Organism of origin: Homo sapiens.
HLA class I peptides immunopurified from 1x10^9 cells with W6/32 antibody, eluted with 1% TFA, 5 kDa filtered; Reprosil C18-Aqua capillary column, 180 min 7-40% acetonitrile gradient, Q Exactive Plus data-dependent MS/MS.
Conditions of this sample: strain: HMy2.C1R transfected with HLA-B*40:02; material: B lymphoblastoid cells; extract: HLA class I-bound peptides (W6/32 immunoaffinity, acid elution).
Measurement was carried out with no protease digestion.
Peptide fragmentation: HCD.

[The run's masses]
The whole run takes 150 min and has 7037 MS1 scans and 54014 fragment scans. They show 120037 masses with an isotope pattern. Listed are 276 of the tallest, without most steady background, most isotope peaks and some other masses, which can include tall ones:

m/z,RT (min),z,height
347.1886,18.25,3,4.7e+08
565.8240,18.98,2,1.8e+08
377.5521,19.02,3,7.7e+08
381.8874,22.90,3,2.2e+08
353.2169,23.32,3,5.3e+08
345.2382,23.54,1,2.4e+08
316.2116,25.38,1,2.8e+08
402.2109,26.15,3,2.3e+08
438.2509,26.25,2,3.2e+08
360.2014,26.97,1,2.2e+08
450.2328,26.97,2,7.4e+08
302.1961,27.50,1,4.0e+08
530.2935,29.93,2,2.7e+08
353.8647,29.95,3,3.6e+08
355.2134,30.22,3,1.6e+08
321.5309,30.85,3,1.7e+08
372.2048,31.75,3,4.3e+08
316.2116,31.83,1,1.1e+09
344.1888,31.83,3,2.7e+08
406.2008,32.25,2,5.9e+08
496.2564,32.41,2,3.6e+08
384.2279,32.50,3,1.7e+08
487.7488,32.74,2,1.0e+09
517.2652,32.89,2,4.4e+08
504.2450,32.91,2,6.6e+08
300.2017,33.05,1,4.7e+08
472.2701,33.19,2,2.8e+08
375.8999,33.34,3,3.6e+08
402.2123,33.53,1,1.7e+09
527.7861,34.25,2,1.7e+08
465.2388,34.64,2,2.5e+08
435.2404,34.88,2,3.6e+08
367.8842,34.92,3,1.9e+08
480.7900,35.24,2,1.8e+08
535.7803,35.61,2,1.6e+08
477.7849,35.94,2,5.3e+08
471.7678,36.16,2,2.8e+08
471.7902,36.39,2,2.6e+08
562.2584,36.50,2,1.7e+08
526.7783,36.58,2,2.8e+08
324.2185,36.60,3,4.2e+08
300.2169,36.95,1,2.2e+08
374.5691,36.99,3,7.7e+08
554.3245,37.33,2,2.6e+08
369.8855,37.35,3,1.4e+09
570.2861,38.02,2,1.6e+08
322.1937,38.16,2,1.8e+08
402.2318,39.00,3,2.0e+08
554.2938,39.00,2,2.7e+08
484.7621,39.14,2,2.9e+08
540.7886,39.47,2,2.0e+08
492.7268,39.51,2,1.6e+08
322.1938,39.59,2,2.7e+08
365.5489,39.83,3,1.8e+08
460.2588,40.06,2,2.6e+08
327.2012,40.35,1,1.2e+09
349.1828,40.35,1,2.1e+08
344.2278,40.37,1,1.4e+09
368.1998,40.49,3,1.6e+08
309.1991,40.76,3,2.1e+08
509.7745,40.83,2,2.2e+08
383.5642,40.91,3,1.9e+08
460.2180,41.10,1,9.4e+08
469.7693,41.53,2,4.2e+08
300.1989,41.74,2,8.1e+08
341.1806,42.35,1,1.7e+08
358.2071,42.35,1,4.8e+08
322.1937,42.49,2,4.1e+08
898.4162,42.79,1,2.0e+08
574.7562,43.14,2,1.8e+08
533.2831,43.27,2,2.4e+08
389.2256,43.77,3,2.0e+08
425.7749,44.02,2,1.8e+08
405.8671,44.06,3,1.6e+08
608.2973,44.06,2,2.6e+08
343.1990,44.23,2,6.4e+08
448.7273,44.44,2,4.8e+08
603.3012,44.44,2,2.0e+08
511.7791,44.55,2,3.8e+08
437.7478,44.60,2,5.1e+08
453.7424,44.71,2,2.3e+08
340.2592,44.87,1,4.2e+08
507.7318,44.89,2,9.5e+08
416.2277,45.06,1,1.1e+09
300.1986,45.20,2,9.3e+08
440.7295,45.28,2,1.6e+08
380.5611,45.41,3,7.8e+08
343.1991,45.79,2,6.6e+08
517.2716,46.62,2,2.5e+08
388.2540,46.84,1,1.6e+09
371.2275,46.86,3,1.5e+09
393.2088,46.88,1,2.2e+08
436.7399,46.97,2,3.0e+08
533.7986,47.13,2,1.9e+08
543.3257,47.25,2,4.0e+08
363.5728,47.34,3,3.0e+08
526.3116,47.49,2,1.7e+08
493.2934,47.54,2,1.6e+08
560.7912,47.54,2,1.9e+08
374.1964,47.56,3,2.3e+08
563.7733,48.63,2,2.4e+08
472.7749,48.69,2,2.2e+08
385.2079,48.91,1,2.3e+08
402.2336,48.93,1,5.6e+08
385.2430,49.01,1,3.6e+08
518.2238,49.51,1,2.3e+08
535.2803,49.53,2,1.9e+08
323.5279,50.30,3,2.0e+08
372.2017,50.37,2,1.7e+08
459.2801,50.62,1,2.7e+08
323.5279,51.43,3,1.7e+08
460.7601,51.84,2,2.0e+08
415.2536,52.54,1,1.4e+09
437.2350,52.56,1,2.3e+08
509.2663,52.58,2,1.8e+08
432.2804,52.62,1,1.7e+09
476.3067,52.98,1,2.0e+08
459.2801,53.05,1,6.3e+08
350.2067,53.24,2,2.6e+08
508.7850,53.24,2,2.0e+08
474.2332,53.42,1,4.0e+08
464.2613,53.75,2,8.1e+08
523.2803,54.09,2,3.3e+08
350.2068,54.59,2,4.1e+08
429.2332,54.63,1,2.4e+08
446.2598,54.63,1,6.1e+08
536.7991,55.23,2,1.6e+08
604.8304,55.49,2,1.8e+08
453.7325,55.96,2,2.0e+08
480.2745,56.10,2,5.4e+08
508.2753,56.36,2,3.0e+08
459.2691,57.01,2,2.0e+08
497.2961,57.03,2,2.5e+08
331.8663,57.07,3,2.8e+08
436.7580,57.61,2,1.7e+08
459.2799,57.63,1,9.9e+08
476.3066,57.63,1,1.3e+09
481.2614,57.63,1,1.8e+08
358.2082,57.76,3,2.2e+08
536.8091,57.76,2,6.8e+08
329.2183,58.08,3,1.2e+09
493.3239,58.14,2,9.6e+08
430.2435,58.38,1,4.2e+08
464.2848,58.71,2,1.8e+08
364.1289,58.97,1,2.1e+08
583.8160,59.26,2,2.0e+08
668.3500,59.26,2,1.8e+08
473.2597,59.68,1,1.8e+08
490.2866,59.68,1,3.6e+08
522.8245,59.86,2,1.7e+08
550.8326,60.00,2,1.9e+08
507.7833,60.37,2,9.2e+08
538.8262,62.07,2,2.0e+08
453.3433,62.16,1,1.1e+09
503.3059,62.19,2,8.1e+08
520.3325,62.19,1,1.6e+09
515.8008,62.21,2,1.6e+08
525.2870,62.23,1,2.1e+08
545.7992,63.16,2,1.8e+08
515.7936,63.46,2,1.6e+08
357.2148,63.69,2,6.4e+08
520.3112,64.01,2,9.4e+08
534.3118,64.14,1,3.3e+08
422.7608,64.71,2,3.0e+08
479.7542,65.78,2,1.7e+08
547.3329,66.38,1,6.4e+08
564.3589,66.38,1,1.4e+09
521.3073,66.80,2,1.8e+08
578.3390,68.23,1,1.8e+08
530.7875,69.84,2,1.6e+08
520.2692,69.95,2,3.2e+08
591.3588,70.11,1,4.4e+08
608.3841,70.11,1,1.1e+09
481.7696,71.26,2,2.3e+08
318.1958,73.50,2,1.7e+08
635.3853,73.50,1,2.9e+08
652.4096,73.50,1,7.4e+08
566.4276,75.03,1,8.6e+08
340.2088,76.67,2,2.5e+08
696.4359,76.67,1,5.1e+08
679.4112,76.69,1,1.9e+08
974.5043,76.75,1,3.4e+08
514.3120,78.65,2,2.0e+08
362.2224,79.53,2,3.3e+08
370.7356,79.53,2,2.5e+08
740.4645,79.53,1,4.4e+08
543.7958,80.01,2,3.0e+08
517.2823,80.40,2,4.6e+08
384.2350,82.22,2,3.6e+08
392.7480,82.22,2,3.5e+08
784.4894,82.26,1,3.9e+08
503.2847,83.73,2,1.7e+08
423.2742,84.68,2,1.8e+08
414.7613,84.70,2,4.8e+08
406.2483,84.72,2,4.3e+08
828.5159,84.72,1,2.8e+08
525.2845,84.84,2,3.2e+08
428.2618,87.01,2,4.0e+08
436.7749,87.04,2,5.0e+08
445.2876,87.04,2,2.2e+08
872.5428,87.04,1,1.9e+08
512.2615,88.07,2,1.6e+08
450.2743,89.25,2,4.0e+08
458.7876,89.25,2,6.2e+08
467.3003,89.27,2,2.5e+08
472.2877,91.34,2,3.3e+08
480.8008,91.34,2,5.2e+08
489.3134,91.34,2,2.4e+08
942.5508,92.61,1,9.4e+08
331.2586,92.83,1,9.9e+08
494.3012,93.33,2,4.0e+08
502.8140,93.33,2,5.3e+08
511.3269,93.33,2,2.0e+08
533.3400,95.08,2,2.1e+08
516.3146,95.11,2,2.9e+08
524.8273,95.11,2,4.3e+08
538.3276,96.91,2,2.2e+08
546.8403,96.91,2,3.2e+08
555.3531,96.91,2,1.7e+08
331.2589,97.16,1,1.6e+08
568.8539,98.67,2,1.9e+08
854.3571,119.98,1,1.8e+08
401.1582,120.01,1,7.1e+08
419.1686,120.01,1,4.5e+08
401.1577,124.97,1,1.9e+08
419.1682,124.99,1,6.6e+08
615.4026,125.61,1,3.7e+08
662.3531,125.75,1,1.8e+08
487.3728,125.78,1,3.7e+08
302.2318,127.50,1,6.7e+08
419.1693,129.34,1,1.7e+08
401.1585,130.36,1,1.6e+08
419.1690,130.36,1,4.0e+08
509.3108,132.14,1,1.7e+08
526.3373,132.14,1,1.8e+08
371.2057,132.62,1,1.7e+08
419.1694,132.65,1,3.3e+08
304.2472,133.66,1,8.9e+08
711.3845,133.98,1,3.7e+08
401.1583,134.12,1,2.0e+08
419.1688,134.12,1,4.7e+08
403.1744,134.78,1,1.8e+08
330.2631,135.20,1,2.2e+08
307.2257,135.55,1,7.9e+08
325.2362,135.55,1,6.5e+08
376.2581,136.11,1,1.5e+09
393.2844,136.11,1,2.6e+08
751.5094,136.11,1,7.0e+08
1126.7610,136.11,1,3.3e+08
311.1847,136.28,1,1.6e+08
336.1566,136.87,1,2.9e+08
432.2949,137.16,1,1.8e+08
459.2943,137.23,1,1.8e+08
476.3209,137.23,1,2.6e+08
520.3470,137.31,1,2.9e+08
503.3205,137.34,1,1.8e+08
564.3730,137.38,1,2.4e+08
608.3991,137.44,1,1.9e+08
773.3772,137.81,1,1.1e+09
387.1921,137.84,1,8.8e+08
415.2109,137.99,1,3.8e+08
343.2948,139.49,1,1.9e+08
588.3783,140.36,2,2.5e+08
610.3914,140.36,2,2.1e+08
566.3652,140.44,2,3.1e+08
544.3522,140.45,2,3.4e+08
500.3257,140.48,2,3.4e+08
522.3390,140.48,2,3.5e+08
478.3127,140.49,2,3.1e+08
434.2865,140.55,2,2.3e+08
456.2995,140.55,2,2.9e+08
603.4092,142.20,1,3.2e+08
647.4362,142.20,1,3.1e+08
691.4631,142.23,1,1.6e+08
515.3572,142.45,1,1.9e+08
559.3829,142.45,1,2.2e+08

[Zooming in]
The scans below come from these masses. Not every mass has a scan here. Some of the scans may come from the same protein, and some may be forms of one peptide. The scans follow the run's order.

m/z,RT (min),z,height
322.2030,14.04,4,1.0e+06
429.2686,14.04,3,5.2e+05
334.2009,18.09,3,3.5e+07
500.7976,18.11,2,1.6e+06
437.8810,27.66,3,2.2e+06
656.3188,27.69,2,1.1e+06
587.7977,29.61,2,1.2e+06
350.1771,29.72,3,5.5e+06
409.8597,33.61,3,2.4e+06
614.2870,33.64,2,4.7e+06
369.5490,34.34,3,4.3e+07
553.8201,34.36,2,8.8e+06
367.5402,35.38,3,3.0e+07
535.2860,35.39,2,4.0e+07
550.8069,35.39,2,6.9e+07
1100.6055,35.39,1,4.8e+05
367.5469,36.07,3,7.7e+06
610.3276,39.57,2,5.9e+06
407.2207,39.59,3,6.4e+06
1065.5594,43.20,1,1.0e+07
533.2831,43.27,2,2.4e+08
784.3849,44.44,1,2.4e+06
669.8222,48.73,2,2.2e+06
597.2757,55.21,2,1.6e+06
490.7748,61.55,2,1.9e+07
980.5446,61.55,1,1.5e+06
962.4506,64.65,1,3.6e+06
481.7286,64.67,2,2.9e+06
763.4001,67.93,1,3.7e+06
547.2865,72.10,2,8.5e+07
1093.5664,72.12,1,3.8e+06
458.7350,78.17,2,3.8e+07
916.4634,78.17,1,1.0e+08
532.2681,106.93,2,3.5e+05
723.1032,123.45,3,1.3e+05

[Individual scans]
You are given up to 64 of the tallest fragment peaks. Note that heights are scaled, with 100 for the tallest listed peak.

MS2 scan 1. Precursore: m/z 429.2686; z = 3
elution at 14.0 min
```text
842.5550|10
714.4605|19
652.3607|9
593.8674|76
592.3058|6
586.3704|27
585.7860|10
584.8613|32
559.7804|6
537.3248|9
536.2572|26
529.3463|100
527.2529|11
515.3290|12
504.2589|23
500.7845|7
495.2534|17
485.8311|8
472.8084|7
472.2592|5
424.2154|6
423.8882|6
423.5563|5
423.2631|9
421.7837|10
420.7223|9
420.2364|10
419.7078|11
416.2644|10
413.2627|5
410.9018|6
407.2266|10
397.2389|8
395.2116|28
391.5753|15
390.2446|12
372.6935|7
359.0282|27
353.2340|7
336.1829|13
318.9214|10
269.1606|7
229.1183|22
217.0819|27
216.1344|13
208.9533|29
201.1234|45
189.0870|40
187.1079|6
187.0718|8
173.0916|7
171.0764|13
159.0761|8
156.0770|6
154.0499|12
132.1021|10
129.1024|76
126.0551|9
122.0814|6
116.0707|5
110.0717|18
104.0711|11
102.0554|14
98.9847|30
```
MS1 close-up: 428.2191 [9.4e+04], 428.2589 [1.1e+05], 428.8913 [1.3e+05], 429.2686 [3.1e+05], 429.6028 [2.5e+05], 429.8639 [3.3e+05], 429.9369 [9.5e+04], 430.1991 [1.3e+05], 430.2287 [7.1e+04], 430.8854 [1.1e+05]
Labelled peaks:
mz,ion
132.1021,y1 +L
416.2644,y3 +QR
515.3290,y4 +V
586.3704,y5 +A
714.4605,y6 +K
842.5550,y7 +K
421.7837,y7++
485.8311,y8++ +K
529.3463,y9++ +S
353.2340,y9+++
593.8674,y10++ +E
229.1183,b2 +VE
413.2627,y7-NH3++
584.8613,y10-H2O++
201.1234,a2
423.2631,parent-H2O+++
102.0554,E immonium
Peptide: VESKKKAVQRL (high, 99%)
Protein: DNA topoisomerase 1 (TOP1, P11387)

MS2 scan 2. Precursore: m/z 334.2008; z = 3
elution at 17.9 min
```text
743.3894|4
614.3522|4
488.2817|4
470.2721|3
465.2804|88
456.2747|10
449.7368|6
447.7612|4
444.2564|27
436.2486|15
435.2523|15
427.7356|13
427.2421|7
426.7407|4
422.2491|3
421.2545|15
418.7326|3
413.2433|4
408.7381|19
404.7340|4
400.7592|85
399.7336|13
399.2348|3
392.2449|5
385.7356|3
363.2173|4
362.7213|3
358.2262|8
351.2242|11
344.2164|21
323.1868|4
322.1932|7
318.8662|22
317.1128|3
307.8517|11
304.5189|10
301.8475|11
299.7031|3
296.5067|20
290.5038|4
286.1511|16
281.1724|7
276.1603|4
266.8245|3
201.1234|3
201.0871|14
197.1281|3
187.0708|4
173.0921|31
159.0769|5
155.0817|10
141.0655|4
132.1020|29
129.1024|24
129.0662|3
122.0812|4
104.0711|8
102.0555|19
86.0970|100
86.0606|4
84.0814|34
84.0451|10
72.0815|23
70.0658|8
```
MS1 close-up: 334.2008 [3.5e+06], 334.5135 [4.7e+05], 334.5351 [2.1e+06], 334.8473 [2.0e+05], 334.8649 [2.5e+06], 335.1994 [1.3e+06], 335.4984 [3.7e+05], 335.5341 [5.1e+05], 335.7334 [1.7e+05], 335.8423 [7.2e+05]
Labelled peaks:
mz,ion
132.1020,y1 +L
488.2817,y4 +REA
358.2262,y6++ +VK
286.1511,b2 +RE
399.7336,b6++
435.2523,b7++ +A
470.2721,y4-H2O
426.7407,b7-NH3++
72.0815,V immonium
84.0451,E-H2O immonium
84.0814,K-NH3 immonium
86.0970,L/I immonium
102.0555,E immonium
Peptide: REVKREAL (fairly high, 95%)
Protein: Endoplasmic reticulum transmembrane helix translocase (ATP13A1, Q9HD20)

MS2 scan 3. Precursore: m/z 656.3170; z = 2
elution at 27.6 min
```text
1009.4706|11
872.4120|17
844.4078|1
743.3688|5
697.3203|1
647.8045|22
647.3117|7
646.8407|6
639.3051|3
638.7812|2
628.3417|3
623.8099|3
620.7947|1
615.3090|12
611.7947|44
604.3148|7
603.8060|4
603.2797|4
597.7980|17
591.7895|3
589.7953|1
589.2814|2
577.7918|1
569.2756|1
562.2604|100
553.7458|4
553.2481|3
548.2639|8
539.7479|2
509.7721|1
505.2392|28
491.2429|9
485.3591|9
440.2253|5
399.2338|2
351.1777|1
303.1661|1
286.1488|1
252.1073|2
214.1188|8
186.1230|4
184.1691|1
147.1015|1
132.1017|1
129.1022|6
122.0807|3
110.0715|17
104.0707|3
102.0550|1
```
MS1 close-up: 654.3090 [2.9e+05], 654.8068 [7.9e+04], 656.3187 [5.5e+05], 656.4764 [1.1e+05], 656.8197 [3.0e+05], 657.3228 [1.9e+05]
Labelled peaks:
mz,ion
303.1661,y3 +NVA
440.2253,y4 +H
697.3203,y6 +QE
286.1488,b2 +RE
399.2338,b3 +I
615.3090,b5 +TD
743.3688,b6 +Q
872.4120,b7 +E
1009.4706,b8 +H
505.2392,b8++
562.2604,b9++ +N
611.7947,b10++ +V
553.7458,b9-NH3++
603.2797,b10-NH3++
647.3117,parent-H2O++
647.8045,parent-NH3++
186.1230,int NV-CO
214.1188,int NV
252.1073,int HN
351.1777,int HNV
102.0550,E immonium
110.0715,H immonium
Peptide: REITDQEHNVA (high, 98%)
Protein: Tektin-4 (TEKT4, Q8WW24)

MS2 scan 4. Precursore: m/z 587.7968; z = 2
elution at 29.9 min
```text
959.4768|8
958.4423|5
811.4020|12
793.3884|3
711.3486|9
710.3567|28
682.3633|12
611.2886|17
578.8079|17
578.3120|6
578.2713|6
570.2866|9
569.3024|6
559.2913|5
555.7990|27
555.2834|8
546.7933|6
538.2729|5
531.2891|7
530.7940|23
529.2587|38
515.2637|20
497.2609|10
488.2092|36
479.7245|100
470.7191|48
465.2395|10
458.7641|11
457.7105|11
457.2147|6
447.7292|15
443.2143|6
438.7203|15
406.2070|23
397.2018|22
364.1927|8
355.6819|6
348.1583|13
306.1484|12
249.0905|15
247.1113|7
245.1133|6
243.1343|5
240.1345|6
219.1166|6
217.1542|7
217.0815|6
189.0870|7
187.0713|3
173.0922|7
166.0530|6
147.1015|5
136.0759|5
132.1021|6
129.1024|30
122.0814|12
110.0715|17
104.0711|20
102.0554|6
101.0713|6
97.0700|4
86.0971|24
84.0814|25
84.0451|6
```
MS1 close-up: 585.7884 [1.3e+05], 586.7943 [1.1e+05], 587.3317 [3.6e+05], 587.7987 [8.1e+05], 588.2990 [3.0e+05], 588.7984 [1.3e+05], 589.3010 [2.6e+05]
Labelled peaks:
mz,ion
217.1542,y2 +VV
364.1927,y3 +M[Oxidation]
465.2395,y4 +T
611.2886,b5
306.1484,b5++
710.3567,b6 +V
355.6819,b6++
811.4020,b7 +T
406.2070,b7++
958.4423,b8 +M[Oxidation]
479.7245,b8++
529.2587,b9++ +V
793.3884,b7-H2O
397.2018,b7-H2O++
470.7191,b8-H2O++
682.3633,a6
555.7990,parent-CH4SO++
189.0870,int TS
219.1166,int M[Oxidation]V-CO
247.1113,int M[Oxidation]V
249.0905,int TM[Oxidation]
348.1583,int VTM[Oxidation]
84.0451,E-H2O immonium
102.0554,E immonium
110.0715,H immonium
Peptide: RETSHVTM[Oxidation]VV (high, 99%)
Protein: E3 ubiquitin-protein transferase MAEA (MAEA, Q7L5Y9)

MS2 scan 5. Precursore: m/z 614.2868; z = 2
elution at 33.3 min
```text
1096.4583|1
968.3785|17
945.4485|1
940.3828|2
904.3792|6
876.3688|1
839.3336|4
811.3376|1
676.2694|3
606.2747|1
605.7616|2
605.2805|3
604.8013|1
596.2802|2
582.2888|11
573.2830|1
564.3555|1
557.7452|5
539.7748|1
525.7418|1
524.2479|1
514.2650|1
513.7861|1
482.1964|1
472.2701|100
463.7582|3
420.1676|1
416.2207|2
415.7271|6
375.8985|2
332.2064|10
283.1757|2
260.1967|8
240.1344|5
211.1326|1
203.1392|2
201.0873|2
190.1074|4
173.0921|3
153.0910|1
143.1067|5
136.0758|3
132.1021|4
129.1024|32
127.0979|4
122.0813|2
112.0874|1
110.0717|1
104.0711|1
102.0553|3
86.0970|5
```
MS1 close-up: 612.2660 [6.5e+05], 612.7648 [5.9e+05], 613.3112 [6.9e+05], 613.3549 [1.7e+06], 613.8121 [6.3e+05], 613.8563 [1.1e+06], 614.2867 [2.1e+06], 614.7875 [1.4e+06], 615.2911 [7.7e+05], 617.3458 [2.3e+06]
Labelled peaks:
mz,ion
132.1021,y1 +I
260.1967,y2 +K
676.2694,b5
839.3336,b6 +Y
420.1676,b6++
968.3785,b7 +E
1096.4583,b8 +K
904.3792,b7-CH4SO
811.3376,a6
940.3828,a7
582.2888,parent-CH4SO++
605.2805,parent-H2O++
86.0970,L/I immonium
102.0553,E immonium
112.0874,R-NH3 immonium
136.0758,Y immonium
Peptide: REM[Oxidation]ENYEKI (high, 99%)
Protein: THO complex subunit 7 (THOC7, Q6I9Y2)

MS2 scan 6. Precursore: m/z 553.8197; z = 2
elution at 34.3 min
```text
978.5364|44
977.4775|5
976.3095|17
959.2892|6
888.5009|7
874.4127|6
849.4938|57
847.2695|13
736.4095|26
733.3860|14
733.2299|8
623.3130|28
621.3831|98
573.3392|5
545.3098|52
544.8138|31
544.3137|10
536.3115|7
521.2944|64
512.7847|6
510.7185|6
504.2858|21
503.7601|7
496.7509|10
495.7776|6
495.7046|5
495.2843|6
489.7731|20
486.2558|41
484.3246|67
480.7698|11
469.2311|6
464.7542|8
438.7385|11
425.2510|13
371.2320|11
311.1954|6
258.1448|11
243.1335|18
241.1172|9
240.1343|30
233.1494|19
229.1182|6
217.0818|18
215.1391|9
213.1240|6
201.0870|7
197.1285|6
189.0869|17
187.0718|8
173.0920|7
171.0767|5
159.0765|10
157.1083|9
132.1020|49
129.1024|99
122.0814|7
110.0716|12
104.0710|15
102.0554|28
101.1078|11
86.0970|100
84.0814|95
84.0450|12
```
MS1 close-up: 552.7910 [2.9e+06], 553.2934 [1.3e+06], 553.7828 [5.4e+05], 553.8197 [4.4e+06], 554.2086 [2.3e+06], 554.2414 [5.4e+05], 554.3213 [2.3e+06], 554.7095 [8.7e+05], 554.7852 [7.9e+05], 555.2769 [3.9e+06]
Labelled peaks:
mz,ion
484.3246,y4
621.3831,y5 +H
311.1954,y5++
736.4095,y6 +D
849.4938,y7 +L
425.2510,y7++
978.5364,y8 +E
489.7731,y8++
258.1448,b2 +KE
371.2320,b3 +L
486.2558,b4 +D
623.3130,b5 +H
438.7385,b7++ +PR
495.2843,b8++ +I
480.7698,y8-H2O++
240.1343,b2-H2O
241.1172,b2-NH3
469.2311,b4-NH3
101.1078,a1
544.8138,parent-H2O++
545.3098,parent-NH3++
215.1391,int EL-CO
229.1182,int LD
243.1335,int EL
84.0450,E-H2O immonium
84.0814,K-NH3 immonium
86.0970,L/I immonium
102.0554,E immonium
110.0716,H immonium
Peptide: KELDHPRIV (high, 99%)
Protein: Serine/threonine-protein kinase tousled-like 1 (TLK1, Q9UKI8) (or a close relative)

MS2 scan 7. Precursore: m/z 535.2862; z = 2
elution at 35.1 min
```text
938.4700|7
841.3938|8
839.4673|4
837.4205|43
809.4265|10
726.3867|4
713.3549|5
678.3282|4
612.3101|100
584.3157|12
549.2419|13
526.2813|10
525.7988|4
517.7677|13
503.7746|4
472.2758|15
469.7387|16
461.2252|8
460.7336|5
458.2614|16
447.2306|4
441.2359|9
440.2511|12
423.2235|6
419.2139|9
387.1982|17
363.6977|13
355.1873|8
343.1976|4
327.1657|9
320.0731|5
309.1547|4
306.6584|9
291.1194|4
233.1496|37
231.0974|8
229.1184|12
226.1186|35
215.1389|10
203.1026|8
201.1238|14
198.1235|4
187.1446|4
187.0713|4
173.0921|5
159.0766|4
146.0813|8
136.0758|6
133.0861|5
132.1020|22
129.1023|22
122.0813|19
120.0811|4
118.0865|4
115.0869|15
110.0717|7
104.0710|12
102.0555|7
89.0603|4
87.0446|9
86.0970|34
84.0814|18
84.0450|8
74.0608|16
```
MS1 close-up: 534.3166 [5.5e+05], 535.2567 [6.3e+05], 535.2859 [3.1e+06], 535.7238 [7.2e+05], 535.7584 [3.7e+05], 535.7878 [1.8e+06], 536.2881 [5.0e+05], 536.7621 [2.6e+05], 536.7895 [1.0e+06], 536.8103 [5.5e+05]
Labelled peaks:
mz,ion
132.1020,y1 +L
233.1496,y2 +T
458.2614,y4 +PQ
839.4673,y7 +RPQ
231.0974,b2 +TE
387.1982,b3 +R
612.3101,b5 +PQ
306.6584,b5++
355.1873,b6++ +P
837.4205,b7 +Q
419.2139,b7++
938.4700,b8 +T
469.7387,b8++
215.1389,y2-H2O
343.1976,y3-H2O
440.2511,y4-H2O
441.2359,y4-NH3
460.7336,b8-H2O++
461.2252,b8-NH3++
74.0608,a1
203.1026,a2
584.3157,a5
809.4265,a7
526.2813,parent-H2O++
198.1235,int PQ-CO
226.1186,int PQ
309.1547,int PQT-H2O
327.1657,int PQT
84.0450,E-H2O immonium
86.0970,L/I immonium
102.0555,E immonium
Peptide: TERPQPQTL (high, 99%)
Protein: Dynactin subunit 6 (DCTN6, O00399)

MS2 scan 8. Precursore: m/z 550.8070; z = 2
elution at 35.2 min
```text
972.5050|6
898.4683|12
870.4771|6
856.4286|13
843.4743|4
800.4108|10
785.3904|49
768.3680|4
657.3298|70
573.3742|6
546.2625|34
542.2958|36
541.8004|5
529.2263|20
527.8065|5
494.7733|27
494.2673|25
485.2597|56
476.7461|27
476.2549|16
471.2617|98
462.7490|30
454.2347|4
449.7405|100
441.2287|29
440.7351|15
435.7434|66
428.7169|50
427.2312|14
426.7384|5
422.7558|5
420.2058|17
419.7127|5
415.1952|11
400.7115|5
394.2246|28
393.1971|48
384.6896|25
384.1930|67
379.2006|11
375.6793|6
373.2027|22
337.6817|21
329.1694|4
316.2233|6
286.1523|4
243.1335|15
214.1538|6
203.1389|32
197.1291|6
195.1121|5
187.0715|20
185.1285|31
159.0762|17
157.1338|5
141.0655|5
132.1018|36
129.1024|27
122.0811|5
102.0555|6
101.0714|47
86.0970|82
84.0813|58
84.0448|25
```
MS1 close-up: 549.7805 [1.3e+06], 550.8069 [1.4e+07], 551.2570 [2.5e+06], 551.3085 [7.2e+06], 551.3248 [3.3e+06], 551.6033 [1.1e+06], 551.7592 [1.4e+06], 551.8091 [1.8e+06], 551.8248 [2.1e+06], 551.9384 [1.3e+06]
Labelled peaks:
mz,ion
132.1018,y1 +L
203.1389,y2 +A
316.2233,y3 +I
286.1523,b2 +RE
415.1952,b3 +E
657.3298,b5 +NK
329.1694,b5++
785.3904,b6 +Q
393.1971,b6++
898.4683,b7 +I
449.7405,b7++
485.2597,b8++ +A
185.1285,y2-H2O
768.3680,b6-NH3
384.1930,b6-H2O++
384.6896,b6-NH3++
440.7351,b7-H2O++
441.2287,b7-NH3++
476.2549,b8-H2O++
476.7461,b8-NH3++
870.4771,a7
541.8004,parent-H2O++
542.2958,parent-NH3++
84.0448,E-H2O immonium
84.0813,K-NH3 immonium
86.0970,L/I immonium
101.0714,Q immonium
102.0555,E immonium
Peptide: REENKQIAL (high, 99%)
Protein: DNA topoisomerase 1 (TOP1, P11387)

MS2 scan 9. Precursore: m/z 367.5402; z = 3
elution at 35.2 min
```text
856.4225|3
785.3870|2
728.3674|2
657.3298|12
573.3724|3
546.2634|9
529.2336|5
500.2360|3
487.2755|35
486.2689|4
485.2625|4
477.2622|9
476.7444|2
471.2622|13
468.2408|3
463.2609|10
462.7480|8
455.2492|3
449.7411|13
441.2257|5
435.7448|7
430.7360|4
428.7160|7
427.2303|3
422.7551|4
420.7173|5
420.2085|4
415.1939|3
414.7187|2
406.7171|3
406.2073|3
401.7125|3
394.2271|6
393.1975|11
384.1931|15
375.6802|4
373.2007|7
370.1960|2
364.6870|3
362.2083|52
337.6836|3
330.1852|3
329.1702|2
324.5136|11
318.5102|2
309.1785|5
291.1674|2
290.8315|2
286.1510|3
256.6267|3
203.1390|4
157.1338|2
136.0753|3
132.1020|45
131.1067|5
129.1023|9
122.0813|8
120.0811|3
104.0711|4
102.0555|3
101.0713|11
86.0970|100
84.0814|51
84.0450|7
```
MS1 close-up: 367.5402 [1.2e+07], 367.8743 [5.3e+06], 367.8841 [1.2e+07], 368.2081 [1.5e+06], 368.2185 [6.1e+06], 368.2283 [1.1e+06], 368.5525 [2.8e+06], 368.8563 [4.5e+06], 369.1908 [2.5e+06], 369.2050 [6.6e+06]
Same neutral mass as scan 8, at another charge and at about the same time. The peaks in common include that scan's b5, b5++, b6, b6++, b7++, b8++, y1 and y2.
Labelled peaks:
mz,ion
132.1020,y1 +L
203.1390,y2 +A
286.1510,b2 +RE
415.1939,b3 +E
529.2336,b4 +N
657.3298,b5 +K
329.1702,b5++
785.3870,b6 +Q
393.1975,b6++
449.7411,b7++ +I
485.2625,b8++ +A
384.1931,b6-H2O++
441.2257,b7-NH3++
476.7444,b8-NH3++
84.0450,E-H2O immonium
84.0814,K-NH3 immonium
86.0970,L/I immonium
101.0713,Q immonium
102.0555,E immonium
Peptide: REENKQIAL (high, 99%)
Protein: DNA topoisomerase 1 (TOP1, P11387)

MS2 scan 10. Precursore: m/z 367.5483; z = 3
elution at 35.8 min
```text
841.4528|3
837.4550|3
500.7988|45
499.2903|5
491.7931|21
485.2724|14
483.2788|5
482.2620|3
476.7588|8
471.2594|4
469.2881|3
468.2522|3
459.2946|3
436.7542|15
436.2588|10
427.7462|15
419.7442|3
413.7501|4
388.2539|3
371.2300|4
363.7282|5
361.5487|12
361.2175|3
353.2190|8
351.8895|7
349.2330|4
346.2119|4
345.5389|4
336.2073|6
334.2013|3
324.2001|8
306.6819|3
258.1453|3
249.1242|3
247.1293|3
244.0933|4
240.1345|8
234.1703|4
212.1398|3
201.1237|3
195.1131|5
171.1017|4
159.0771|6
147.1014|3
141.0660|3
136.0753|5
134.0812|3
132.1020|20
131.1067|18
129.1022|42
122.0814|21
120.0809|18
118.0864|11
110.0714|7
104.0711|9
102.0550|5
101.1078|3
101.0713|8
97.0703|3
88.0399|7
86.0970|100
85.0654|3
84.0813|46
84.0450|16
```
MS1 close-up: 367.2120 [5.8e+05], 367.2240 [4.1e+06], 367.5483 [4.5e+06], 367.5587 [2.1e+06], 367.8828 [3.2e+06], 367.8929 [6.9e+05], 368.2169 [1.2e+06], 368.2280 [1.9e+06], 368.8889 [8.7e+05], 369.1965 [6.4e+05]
Labelled peaks:
mz,ion
132.1020,y1 +I
247.1293,y2 +D
258.1453,b2 +KE
371.2300,b3 +L
499.2903,b4 +Q
363.7282,b6++ +KV
485.2724,b8++ +QD
240.1345,b2-H2O
353.2190,b3-H2O
482.2620,b4-NH3
476.7588,b8-NH3++
101.1078,a1
361.5487,parent-H2O+++
471.2594,int KVQD
84.0450,E-H2O immonium
84.0813,K-NH3 immonium
86.0970,L/I immonium
88.0399,D immonium
101.0713,Q immonium
102.0550,E immonium
Peptide: KELQKVQDI (high, 99%)
Protein: Probable ribosome biogenesis protein RLP24 (RSL24D1, Q9UHA3)

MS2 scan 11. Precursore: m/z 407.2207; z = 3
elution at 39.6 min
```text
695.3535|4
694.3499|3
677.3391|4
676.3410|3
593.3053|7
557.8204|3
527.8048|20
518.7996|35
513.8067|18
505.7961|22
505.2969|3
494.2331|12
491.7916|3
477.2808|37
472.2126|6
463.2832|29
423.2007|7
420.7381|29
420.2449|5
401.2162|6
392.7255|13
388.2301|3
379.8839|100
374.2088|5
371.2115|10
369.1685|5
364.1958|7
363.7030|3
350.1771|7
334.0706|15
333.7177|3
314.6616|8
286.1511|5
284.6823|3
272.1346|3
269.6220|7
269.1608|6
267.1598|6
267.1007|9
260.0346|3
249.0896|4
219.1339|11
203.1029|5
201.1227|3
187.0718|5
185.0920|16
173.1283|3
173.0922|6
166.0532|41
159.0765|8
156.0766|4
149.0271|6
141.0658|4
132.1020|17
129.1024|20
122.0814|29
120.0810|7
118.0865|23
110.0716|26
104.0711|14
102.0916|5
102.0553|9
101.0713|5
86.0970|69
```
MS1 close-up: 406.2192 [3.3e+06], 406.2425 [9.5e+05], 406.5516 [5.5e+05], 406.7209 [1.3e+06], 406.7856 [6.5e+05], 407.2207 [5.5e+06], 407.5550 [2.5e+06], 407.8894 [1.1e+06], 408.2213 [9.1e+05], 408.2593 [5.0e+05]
Labelled peaks:
mz,ion
166.0532,y1 +M[Oxidation]
267.1007,y2 +T
286.1511,b2 +RE
472.2126,b4 +AD
314.6616,b5++ +R
364.1958,b6++ +V
420.7381,b7++ +I
477.2808,b8++ +L
527.8048,b9++ +T
203.1029,y2-CH4SO
249.0896,y2-H2O
518.7996,b9-H2O++
401.2162,parent-H2O+++
86.0970,L/I immonium
102.0553,E immonium
Peptide: READRVILTM[Oxidation] (high, 99%)
Protein: GON-4-like protein (GON4L, Q3T8J9)

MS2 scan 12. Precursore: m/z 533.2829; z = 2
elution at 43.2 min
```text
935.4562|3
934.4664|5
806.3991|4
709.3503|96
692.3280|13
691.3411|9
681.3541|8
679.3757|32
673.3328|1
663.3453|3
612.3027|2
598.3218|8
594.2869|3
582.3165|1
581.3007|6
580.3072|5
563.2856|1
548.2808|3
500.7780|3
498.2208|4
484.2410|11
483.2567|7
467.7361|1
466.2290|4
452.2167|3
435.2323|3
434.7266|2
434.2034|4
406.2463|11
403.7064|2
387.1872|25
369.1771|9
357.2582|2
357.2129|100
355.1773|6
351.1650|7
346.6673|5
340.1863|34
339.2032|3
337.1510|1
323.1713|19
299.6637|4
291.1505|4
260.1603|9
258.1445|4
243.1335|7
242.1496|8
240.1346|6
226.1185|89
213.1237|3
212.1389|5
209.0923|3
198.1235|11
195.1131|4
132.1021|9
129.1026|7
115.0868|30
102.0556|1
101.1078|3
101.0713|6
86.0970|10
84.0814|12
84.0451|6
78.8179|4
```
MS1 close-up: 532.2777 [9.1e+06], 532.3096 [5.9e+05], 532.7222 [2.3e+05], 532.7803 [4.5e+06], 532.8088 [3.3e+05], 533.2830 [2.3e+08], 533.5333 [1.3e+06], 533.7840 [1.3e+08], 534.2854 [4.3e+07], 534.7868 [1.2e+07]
Labelled peaks:
mz,ion
132.1021,y1 +L
260.1603,y2 +Q
357.2129,y3 +P
582.3165,y5 +PQ
679.3757,y6 +P
258.1445,b2 +KE
387.1872,b3 +E
484.2410,b4 +P
581.3007,b5 +P
291.1505,b5++
709.3503,b6 +Q
355.1773,b6++
806.3991,b7 +P
403.7064,b7++
934.4664,b8 +Q
467.7361,b8++
242.1496,y2-H2O
243.1335,y2-NH3
339.2032,y3-H2O
340.1863,y3-NH3
240.1346,b2-H2O
369.1771,b3-H2O
466.2290,b4-H2O
563.2856,b5-H2O
691.3411,b6-H2O
692.3280,b6-NH3
346.6673,b6-NH3++
101.1078,a1
681.3541,a6
195.1131,int PP
198.1235,int PQ-CO
226.1185,int PQ
323.1713,int PPQ
452.2167,int EPPQ
548.2808,int PPQPQ
84.0451,E-H2O immonium
84.0814,K-NH3 immonium
86.0970,L/I immonium
101.0713,Q immonium
102.0556,E immonium
Peptide: KEEPPQPQL (high, 99%)
Protein: GEL complex subunit OPTI (RAB5IF, Q9BUV8)

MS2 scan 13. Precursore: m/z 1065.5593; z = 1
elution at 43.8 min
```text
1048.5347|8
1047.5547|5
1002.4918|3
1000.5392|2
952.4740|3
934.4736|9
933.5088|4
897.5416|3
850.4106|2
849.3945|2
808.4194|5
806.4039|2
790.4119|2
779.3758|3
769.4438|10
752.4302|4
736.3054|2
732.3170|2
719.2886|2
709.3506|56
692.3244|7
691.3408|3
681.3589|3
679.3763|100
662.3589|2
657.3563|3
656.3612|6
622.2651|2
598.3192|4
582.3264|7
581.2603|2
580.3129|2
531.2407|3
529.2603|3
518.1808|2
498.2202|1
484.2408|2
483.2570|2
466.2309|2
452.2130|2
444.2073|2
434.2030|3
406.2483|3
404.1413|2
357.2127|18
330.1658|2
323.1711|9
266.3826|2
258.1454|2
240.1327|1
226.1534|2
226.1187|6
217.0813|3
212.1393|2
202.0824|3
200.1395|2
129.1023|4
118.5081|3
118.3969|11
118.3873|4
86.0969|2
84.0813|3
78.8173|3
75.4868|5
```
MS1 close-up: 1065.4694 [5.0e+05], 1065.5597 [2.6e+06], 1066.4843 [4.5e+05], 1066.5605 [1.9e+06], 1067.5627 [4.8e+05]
Same neutral mass as scan 12, at another charge. Shared peaks include scan 12's b2, b4, b6, b7, y3, y5 and y6.
Labelled peaks:
mz,ion
357.2127,y3 +PQL
582.3264,y5 +PQ
679.3763,y6 +P
808.4194,y7 +E
258.1454,b2 +KE
484.2408,b4 +EP
709.3506,b6 +PQ
806.4039,b7 +P
790.4119,y7-H2O
466.2309,b4-H2O
691.3408,b6-H2O
692.3244,b6-NH3
681.3589,a6
1047.5547,parent-H2O
1048.5347,parent-NH3
226.1187,int PQ
323.1711,int PPQ
452.2130,int EPPQ
84.0813,K-NH3 immonium
86.0969,L/I immonium
Peptide: KEEPPQPQL (high, 99%)
Protein: GEL complex subunit OPTI (RAB5IF, Q9BUV8)

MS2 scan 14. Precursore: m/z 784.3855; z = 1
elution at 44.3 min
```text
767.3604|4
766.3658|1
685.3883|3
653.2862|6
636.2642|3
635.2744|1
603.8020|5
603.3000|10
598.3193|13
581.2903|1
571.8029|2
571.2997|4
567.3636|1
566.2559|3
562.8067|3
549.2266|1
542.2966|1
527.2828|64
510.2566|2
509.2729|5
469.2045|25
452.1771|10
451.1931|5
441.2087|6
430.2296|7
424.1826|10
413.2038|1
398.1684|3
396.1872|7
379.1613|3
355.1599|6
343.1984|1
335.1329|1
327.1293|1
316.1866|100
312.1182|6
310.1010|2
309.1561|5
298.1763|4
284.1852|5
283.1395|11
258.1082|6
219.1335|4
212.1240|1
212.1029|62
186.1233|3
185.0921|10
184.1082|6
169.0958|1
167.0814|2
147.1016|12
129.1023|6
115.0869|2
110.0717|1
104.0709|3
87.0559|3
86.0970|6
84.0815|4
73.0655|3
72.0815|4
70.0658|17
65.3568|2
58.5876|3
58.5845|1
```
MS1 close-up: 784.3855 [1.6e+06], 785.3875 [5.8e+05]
Labelled peaks:
mz,ion
219.1335,y2 +SL
316.1866,y3 +P
430.2296,y4 +N
527.2828,y5 +P
598.3193,y6 +A
258.1082,b3 +ADA
355.1599,b4 +P
469.2045,b5 +N
566.2559,b6 +P
653.2862,b7 +S
298.1763,y3-H2O
413.2038,y4-NH3
509.2729,y5-H2O
510.2566,y5-NH3
581.2903,y6-NH3
451.1931,b5-H2O
452.1771,b5-NH3
549.2266,b6-NH3
635.2744,b7-H2O
636.2642,b7-NH3
441.2087,a5
766.3658,parent-H2O
767.3604,parent-NH3
167.0814,int PS-H2O
169.0958,int AP
184.1082,int PN-CO
185.0921,int PS
212.1029,int PN
283.1395,int APN
309.1561,int PNP
396.1872,int PNPS
398.1684,int DAPN
70.0658,P immonium
86.0970,L/I immonium
87.0559,N immonium
Peptide: ADAPNPSL (high, 99%)
Protein: Histone chaperone ASF1B (ASF1B, Q9NVP2)

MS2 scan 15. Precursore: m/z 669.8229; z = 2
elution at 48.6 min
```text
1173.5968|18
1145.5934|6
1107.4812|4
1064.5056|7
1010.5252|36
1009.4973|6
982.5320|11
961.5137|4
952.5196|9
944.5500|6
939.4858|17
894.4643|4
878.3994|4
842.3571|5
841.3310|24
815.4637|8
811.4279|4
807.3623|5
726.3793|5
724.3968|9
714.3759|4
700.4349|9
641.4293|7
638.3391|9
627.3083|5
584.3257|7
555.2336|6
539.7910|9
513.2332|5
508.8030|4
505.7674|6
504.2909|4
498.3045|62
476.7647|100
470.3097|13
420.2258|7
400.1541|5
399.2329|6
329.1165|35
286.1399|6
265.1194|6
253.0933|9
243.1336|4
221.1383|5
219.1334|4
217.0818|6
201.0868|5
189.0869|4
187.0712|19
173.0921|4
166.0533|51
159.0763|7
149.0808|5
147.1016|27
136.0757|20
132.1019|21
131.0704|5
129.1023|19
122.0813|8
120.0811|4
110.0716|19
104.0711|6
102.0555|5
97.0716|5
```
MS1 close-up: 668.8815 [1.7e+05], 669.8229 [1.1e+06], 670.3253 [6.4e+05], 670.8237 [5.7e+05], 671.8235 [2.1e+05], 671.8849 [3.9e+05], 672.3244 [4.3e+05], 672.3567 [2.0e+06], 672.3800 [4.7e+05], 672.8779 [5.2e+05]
Labelled peaks:
mz,ion
166.0533,y1 +M[Oxidation]
329.1165,y2 +Y
400.1541,y3 +A
841.3310,y7
399.2329,b3 +REL
498.3045,b4 +V
724.3968,b6 +PE
811.4279,b7 +S
939.4858,b8 +Q
1010.5252,b9 +A
505.7674,b9++
1173.5968,b10 +Y
265.1194,y2-CH4SO
470.3097,a4
982.5320,a9
1145.5934,a10
513.2332,int PESQA
102.0555,E immonium
136.0757,Y immonium
Peptide: RELVPESQAYM[Oxidation] (high, 99%)
Protein: SWI/SNF-related matrix-associated actin-dependent regulator of chromatin subfamily D member 2 (SMARCD2, Q92925) (or a close relative)

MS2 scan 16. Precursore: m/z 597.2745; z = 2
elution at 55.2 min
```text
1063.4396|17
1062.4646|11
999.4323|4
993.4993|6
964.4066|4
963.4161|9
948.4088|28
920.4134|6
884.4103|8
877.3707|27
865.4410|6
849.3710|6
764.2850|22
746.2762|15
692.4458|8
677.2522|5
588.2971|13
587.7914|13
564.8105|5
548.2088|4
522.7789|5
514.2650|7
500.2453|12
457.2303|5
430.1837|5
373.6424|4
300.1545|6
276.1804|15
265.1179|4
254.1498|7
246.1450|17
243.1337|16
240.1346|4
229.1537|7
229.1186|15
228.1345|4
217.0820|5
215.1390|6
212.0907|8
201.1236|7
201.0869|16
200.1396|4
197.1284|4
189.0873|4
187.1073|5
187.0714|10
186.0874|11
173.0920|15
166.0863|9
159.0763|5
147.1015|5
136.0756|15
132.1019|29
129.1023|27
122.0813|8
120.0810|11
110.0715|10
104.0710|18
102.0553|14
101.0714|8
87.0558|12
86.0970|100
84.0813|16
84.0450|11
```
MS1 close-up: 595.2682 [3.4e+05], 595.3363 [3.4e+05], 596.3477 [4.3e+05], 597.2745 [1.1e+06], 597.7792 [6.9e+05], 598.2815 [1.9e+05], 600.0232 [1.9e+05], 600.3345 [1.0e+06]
Labelled peaks:
mz,ion
132.1019,y1 +L
246.1450,y2 +N
548.2088,b4
677.2522,b5 +E
764.2850,b6 +S
877.3707,b7 +L
948.4088,b8 +A
1062.4646,b9 +N
228.1345,y2-H2O
229.1186,y2-NH3
300.1545,y3-NH3
746.2762,b6-H2O
373.6424,b6-H2O++
430.1837,b7-H2O++
884.4103,b8-CH4SO
849.3710,a7
920.4134,a8
84.0450,E-H2O immonium
86.0970,L/I immonium
87.0558,N immonium
102.0553,E immonium
Peptide: REM[Oxidation]DESLANL (high, 99%)
Protein: Lysine-specific histone demethylase 1A (KDM1A, O60341)

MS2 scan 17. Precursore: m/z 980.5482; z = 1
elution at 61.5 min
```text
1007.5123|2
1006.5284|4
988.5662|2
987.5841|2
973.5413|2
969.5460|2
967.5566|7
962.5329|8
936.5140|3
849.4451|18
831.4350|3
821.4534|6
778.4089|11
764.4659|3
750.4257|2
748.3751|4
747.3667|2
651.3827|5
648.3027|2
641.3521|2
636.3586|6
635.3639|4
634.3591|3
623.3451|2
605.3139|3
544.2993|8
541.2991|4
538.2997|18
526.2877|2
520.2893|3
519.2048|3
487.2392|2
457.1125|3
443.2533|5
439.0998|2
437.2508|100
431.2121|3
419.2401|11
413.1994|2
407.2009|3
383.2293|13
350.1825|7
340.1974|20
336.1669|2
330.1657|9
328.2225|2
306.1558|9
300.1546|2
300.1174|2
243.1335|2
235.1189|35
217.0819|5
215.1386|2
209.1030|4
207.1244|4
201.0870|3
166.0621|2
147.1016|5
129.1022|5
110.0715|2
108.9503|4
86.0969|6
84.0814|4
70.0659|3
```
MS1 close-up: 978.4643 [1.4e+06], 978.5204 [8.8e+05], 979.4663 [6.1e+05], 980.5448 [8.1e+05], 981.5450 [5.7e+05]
Labelled peaks:
mz,ion
340.1974,y3 +HAI
437.2508,y4 +P
538.2997,y5 +T
651.3827,y6 +I
764.4659,y7 +L
217.0819,b2 +SE
330.1657,b3 +L
443.2533,b4 +I
544.2993,b5 +T
641.3521,b6 +P
778.4089,b7 +H
849.4451,b8 +A
419.2401,y4-H2O
520.2893,y5-H2O
526.2877,b5-H2O
623.3451,b6-H2O
831.4350,b8-H2O
821.4534,a8
962.5329,parent-H2O
207.1244,int PH-CO
209.1030,int HA
215.1386,int IT
235.1189,int PH
243.1335,int EL
306.1558,int PHA
328.2225,int LIT
336.1669,int TPH
407.2009,int TPHA
70.0659,P immonium
86.0969,L/I immonium
110.0715,H immonium
Peptide: SELITPHAI (fairly high, 90%)
Protein: Transcription factor COE2 (EBF2, Q9HAK2) (or a close relative)

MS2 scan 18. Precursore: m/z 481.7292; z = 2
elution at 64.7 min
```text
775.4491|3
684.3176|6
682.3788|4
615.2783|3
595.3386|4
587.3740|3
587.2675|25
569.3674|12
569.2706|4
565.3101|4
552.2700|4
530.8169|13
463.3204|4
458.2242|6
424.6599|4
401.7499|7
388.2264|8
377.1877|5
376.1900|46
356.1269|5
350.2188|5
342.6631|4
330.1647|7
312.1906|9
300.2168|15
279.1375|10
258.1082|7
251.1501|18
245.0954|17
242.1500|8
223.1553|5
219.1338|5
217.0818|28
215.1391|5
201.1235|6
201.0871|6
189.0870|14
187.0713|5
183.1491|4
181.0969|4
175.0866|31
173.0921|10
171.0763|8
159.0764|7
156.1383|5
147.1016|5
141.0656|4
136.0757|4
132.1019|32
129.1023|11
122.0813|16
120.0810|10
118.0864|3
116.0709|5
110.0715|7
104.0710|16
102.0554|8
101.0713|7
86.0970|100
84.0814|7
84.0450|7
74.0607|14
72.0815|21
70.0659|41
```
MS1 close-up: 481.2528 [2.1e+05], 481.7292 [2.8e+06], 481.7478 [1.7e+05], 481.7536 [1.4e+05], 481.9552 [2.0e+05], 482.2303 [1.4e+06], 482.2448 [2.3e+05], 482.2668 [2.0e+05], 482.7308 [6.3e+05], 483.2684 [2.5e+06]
Labelled peaks:
mz,ion
132.1019,y1 +L
279.1375,y2 +M[Oxidation]
376.1900,y3 +P
217.0818,b2 +TD
330.1647,b3 +I
458.2242,b4 +Q
587.2675,b5 +E
684.3176,b6 +P
215.1391,y2-CH4SO
312.1906,y3-CH4SO
615.2783,y5-H2O
682.3788,y6-CH4SO
74.0607,a1
189.0870,a2
242.1500,int IQ
245.0954,int PM[Oxidation]
258.1082,int QE
70.0659,P immonium
84.0450,E-H2O immonium
86.0970,L/I immonium
101.0713,Q immonium
102.0554,E immonium
Peptide: TDIQEPM[Oxidation]L (high, 99%)
Protein: Ubiquilin-1 (UBQLN1, Q9UMX0) (or a close relative)

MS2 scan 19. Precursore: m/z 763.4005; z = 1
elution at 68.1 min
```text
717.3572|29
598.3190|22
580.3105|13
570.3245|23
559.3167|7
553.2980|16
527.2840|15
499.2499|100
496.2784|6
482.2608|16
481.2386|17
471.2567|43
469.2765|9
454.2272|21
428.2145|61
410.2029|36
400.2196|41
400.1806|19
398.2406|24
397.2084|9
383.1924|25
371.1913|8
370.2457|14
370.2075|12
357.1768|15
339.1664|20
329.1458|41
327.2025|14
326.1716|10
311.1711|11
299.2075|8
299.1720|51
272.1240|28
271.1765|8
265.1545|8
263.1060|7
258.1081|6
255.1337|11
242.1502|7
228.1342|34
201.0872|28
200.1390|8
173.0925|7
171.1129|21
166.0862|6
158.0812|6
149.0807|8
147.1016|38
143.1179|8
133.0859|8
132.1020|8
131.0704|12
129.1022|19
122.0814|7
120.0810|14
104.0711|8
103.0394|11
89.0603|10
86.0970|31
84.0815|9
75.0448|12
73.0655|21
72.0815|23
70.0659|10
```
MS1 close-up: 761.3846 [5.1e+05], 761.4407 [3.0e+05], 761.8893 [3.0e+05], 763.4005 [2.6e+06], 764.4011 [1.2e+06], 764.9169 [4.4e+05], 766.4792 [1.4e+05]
Labelled peaks:
mz,ion
166.0862,y1 +F
265.1545,y2 +V
201.0872,b2 +AE
272.1240,b3 +A
329.1458,b4 +G
428.2145,b5 +V
499.2499,b6 +A
598.3190,b7 +V
410.2029,b5-H2O
481.2386,b6-H2O
580.3105,b7-H2O
173.0925,a2
400.2196,a5
471.2567,a6
570.3245,a7
228.1342,int AGV
258.1081,int EAG
299.1720,int AGVA
327.2025,int GVAV
357.1768,int EAGV
72.0815,V immonium
120.0810,F immonium
Peptide: AEAGVAVF (high, 99%)
Protein: S-adenosylhomocysteine hydrolase-like protein 1 (AHCYL1, O43865)

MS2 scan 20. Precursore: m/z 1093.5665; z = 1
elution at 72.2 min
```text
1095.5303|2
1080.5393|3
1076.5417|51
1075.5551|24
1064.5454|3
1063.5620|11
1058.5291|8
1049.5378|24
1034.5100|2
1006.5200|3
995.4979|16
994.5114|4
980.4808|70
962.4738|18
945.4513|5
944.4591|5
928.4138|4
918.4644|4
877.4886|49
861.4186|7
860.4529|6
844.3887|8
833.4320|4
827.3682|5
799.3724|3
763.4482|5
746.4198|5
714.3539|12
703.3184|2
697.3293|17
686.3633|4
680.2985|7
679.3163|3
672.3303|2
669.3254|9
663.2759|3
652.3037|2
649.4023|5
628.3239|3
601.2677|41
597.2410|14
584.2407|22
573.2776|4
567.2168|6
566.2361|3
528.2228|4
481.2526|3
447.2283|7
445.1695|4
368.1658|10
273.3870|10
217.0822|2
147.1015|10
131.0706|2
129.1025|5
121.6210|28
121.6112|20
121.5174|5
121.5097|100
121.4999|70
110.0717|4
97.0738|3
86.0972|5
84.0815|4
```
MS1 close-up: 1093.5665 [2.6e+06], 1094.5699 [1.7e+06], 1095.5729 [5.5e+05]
Labelled peaks:
mz,ion
649.4023,y5
763.4482,y6 +N
877.4886,y7 +N
1006.5200,y8 +E
217.0822,b2 +SE
445.1695,b4 +NN
601.2677,b5 +R
714.3539,b6 +I
861.4186,b7 +F
962.4738,b8 +T
746.4198,y6-NH3
860.4529,y7-NH3
584.2407,b5-NH3
697.3293,b6-NH3
844.3887,b7-NH3
944.4591,b8-H2O
945.4513,b8-NH3
573.2776,a5
686.3633,a6
833.4320,a7
1075.5551,parent-H2O
1076.5417,parent-NH3
86.0972,L/I immonium
Peptide: SENNRIFTL (high, 99%)
Protein: Adenosine kinase (ADK, P55263)

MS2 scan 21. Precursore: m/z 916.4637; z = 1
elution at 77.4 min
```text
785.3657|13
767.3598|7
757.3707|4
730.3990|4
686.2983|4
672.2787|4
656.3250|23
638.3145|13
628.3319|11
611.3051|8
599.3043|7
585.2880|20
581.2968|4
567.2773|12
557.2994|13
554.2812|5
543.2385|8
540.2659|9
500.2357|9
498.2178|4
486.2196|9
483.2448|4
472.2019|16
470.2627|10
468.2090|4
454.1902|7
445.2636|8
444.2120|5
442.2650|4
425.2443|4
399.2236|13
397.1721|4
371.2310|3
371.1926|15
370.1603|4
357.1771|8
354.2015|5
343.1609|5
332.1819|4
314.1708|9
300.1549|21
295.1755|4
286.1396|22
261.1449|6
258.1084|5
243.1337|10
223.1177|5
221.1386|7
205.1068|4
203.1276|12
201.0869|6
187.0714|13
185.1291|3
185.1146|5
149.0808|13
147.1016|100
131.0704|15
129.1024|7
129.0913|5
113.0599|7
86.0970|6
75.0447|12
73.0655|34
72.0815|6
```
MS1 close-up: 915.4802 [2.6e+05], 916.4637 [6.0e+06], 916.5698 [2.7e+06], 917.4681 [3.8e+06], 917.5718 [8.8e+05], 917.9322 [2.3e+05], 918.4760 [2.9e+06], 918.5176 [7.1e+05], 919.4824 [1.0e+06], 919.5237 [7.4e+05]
Labelled peaks:
mz,ion
261.1449,y2 +EL
332.1819,y3 +A
445.2636,y4 +L
730.3990,y7 +VGE
187.0714,b2 +GE
286.1396,b3 +V
343.1609,b4 +G
472.2019,b5 +E
585.2880,b6 +L
656.3250,b7 +A
785.3657,b8 +E
243.1337,y2-H2O
314.1708,y3-H2O
454.1902,b5-H2O
567.2773,b6-H2O
638.3145,b7-H2O
767.3598,b8-H2O
444.2120,a5
628.3319,a7
757.3707,a8
300.1549,int GEL
371.1926,int GELA
399.2236,int VGEL
72.0815,V immonium
86.0970,L/I immonium
Peptide: GEVGELAEL (high, 99%)
Protein: dCTP pyrophosphatase 1 (DCTPP1, Q9H773)

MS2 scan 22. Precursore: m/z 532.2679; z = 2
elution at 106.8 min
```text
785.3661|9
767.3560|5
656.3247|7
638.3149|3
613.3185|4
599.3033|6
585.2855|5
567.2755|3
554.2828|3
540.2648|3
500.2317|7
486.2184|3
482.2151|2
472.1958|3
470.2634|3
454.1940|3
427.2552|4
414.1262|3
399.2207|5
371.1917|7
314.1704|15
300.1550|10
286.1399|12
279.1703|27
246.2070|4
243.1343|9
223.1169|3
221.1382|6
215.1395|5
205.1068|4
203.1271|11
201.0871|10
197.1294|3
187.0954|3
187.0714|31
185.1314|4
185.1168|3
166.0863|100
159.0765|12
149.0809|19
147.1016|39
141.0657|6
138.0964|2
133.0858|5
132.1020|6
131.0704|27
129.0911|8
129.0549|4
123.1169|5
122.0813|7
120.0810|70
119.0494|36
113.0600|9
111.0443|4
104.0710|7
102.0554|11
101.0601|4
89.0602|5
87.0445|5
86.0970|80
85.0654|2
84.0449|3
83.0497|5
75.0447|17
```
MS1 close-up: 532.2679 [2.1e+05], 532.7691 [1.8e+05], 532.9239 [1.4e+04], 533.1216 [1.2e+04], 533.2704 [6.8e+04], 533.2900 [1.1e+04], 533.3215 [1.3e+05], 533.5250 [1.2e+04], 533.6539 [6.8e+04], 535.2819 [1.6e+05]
Relative to scan 21, the neutral mass is about 147.06 Da heavier. Shared peaks include scan 21's b2, b3, b6, b7 and b8.
Labelled peaks:
mz,ion
166.0863,y1 +F
279.1703,y2 +L
187.0714,b2 +GE
286.1399,b3 +V
585.2855,b6 +GEL
656.3247,b7 +A
785.3661,b8 +E
454.1940,b5-H2O
567.2755,b6-H2O
638.3149,b7-H2O
767.3560,b8-H2O
159.0765,a2
201.0871,int AE
215.1395,int EL-CO
243.1343,int EL
300.1550,int GEL
314.1704,int ELA
371.1917,int GELA
399.2207,int VGEL
427.2552,int LAEL
84.0449,E-H2O immonium
86.0970,L/I immonium
102.0554,E immonium
120.0810,F immonium
Peptide: GEVGELAELF (high, 99%)
Protein: dCTP pyrophosphatase 1 (DCTPP1, Q9H773)

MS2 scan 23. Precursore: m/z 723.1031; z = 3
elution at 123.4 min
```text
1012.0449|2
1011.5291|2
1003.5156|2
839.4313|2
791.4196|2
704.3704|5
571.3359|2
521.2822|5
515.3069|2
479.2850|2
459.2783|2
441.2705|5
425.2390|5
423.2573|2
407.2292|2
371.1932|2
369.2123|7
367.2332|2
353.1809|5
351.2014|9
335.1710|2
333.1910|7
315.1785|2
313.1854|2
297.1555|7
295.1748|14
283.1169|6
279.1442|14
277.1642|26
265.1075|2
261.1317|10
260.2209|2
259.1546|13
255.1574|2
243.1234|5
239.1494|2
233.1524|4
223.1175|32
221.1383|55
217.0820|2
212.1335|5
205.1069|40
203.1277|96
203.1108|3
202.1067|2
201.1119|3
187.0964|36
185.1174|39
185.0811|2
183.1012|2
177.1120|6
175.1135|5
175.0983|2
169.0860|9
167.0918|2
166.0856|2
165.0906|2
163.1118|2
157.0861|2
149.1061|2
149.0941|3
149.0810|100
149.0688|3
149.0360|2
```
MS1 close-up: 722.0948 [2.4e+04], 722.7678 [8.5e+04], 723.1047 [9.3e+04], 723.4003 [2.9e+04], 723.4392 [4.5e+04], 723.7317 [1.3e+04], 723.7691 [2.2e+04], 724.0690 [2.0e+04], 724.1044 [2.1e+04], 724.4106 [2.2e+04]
Labelled peaks: -
Peptide: unassigned

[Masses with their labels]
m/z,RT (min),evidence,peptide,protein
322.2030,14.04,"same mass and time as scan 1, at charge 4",VESKKKAVQRL,TOP1
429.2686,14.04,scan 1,VESKKKAVQRL,TOP1
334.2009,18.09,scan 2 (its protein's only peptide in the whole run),REVKREAL,ATP13A1 (rests on one peptide)
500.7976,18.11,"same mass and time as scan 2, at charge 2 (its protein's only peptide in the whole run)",REVKREAL,ATP13A1 (rests on one peptide)
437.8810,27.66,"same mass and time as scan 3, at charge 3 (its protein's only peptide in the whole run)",REITDQEHNVA,TEKT4 (rests on one peptide)
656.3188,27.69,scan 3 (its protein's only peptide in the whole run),REITDQEHNVA,TEKT4 (rests on one peptide)
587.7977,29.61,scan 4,RETSHVTM[Oxidation]VV,MAEA
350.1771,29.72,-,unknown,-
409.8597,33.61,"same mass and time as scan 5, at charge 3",REM[Oxidation]ENYEKI,THOC7
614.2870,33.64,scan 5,REM[Oxidation]ENYEKI,THOC7
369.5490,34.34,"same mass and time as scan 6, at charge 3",KELDHPRIV,TLK1 (or a close relative)
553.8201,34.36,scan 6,KELDHPRIV,TLK1 (or a close relative)
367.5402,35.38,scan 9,REENKQIAL,TOP1
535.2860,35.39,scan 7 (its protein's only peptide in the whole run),TERPQPQTL,DCTN6 (rests on one peptide)
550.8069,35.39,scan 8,REENKQIAL,TOP1
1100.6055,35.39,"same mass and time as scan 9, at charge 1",REENKQIAL,TOP1
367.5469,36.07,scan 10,KELQKVQDI,RSL24D1
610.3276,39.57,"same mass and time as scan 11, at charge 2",READRVILTM[Oxidation],GON4L
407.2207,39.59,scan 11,READRVILTM[Oxidation],GON4L
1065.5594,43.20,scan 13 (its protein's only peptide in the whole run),KEEPPQPQL,RAB5IF (rests on one peptide)
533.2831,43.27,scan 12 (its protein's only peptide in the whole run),KEEPPQPQL,RAB5IF (rests on one peptide)
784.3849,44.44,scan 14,ADAPNPSL,ASF1B
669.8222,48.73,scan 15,RELVPESQAYM[Oxidation],SMARCD2 (or a close relative)
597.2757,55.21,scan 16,REM[Oxidation]DESLANL,KDM1A
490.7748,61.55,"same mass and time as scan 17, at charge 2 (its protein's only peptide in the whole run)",SELITPHAI,EBF2 (or a close relative) (rests on one peptide)
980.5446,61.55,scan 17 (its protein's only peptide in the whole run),SELITPHAI,EBF2 (or a close relative) (rests on one peptide)
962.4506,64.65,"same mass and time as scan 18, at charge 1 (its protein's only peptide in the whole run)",TDIQEPM[Oxidation]L,UBQLN1 (or a close relative) (rests on one peptide)
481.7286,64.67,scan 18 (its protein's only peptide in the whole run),TDIQEPM[Oxidation]L,UBQLN1 (or a close relative) (rests on one peptide)
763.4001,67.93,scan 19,AEAGVAVF,AHCYL1
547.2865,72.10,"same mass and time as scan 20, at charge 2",SENNRIFTL,ADK
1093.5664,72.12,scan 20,SENNRIFTL,ADK
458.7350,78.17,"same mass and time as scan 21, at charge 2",GEVGELAEL,DCTPP1
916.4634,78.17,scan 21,GEVGELAEL,DCTPP1
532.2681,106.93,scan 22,GEVGELAELF,DCTPP1
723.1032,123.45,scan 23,unknown,-

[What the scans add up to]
- Scans 1, 8 and 9: 2 peptides of DNA topoisomerase 1 (TOP1, P11387). These scans cover residues 684-694 and 708-716 of its 765 residues.
- Scans 21 and 22: 2 peptides of dCTP pyrophosphatase 1 (DCTPP1, Q9H773). These scans cover residues 62-71 of its 170 residues.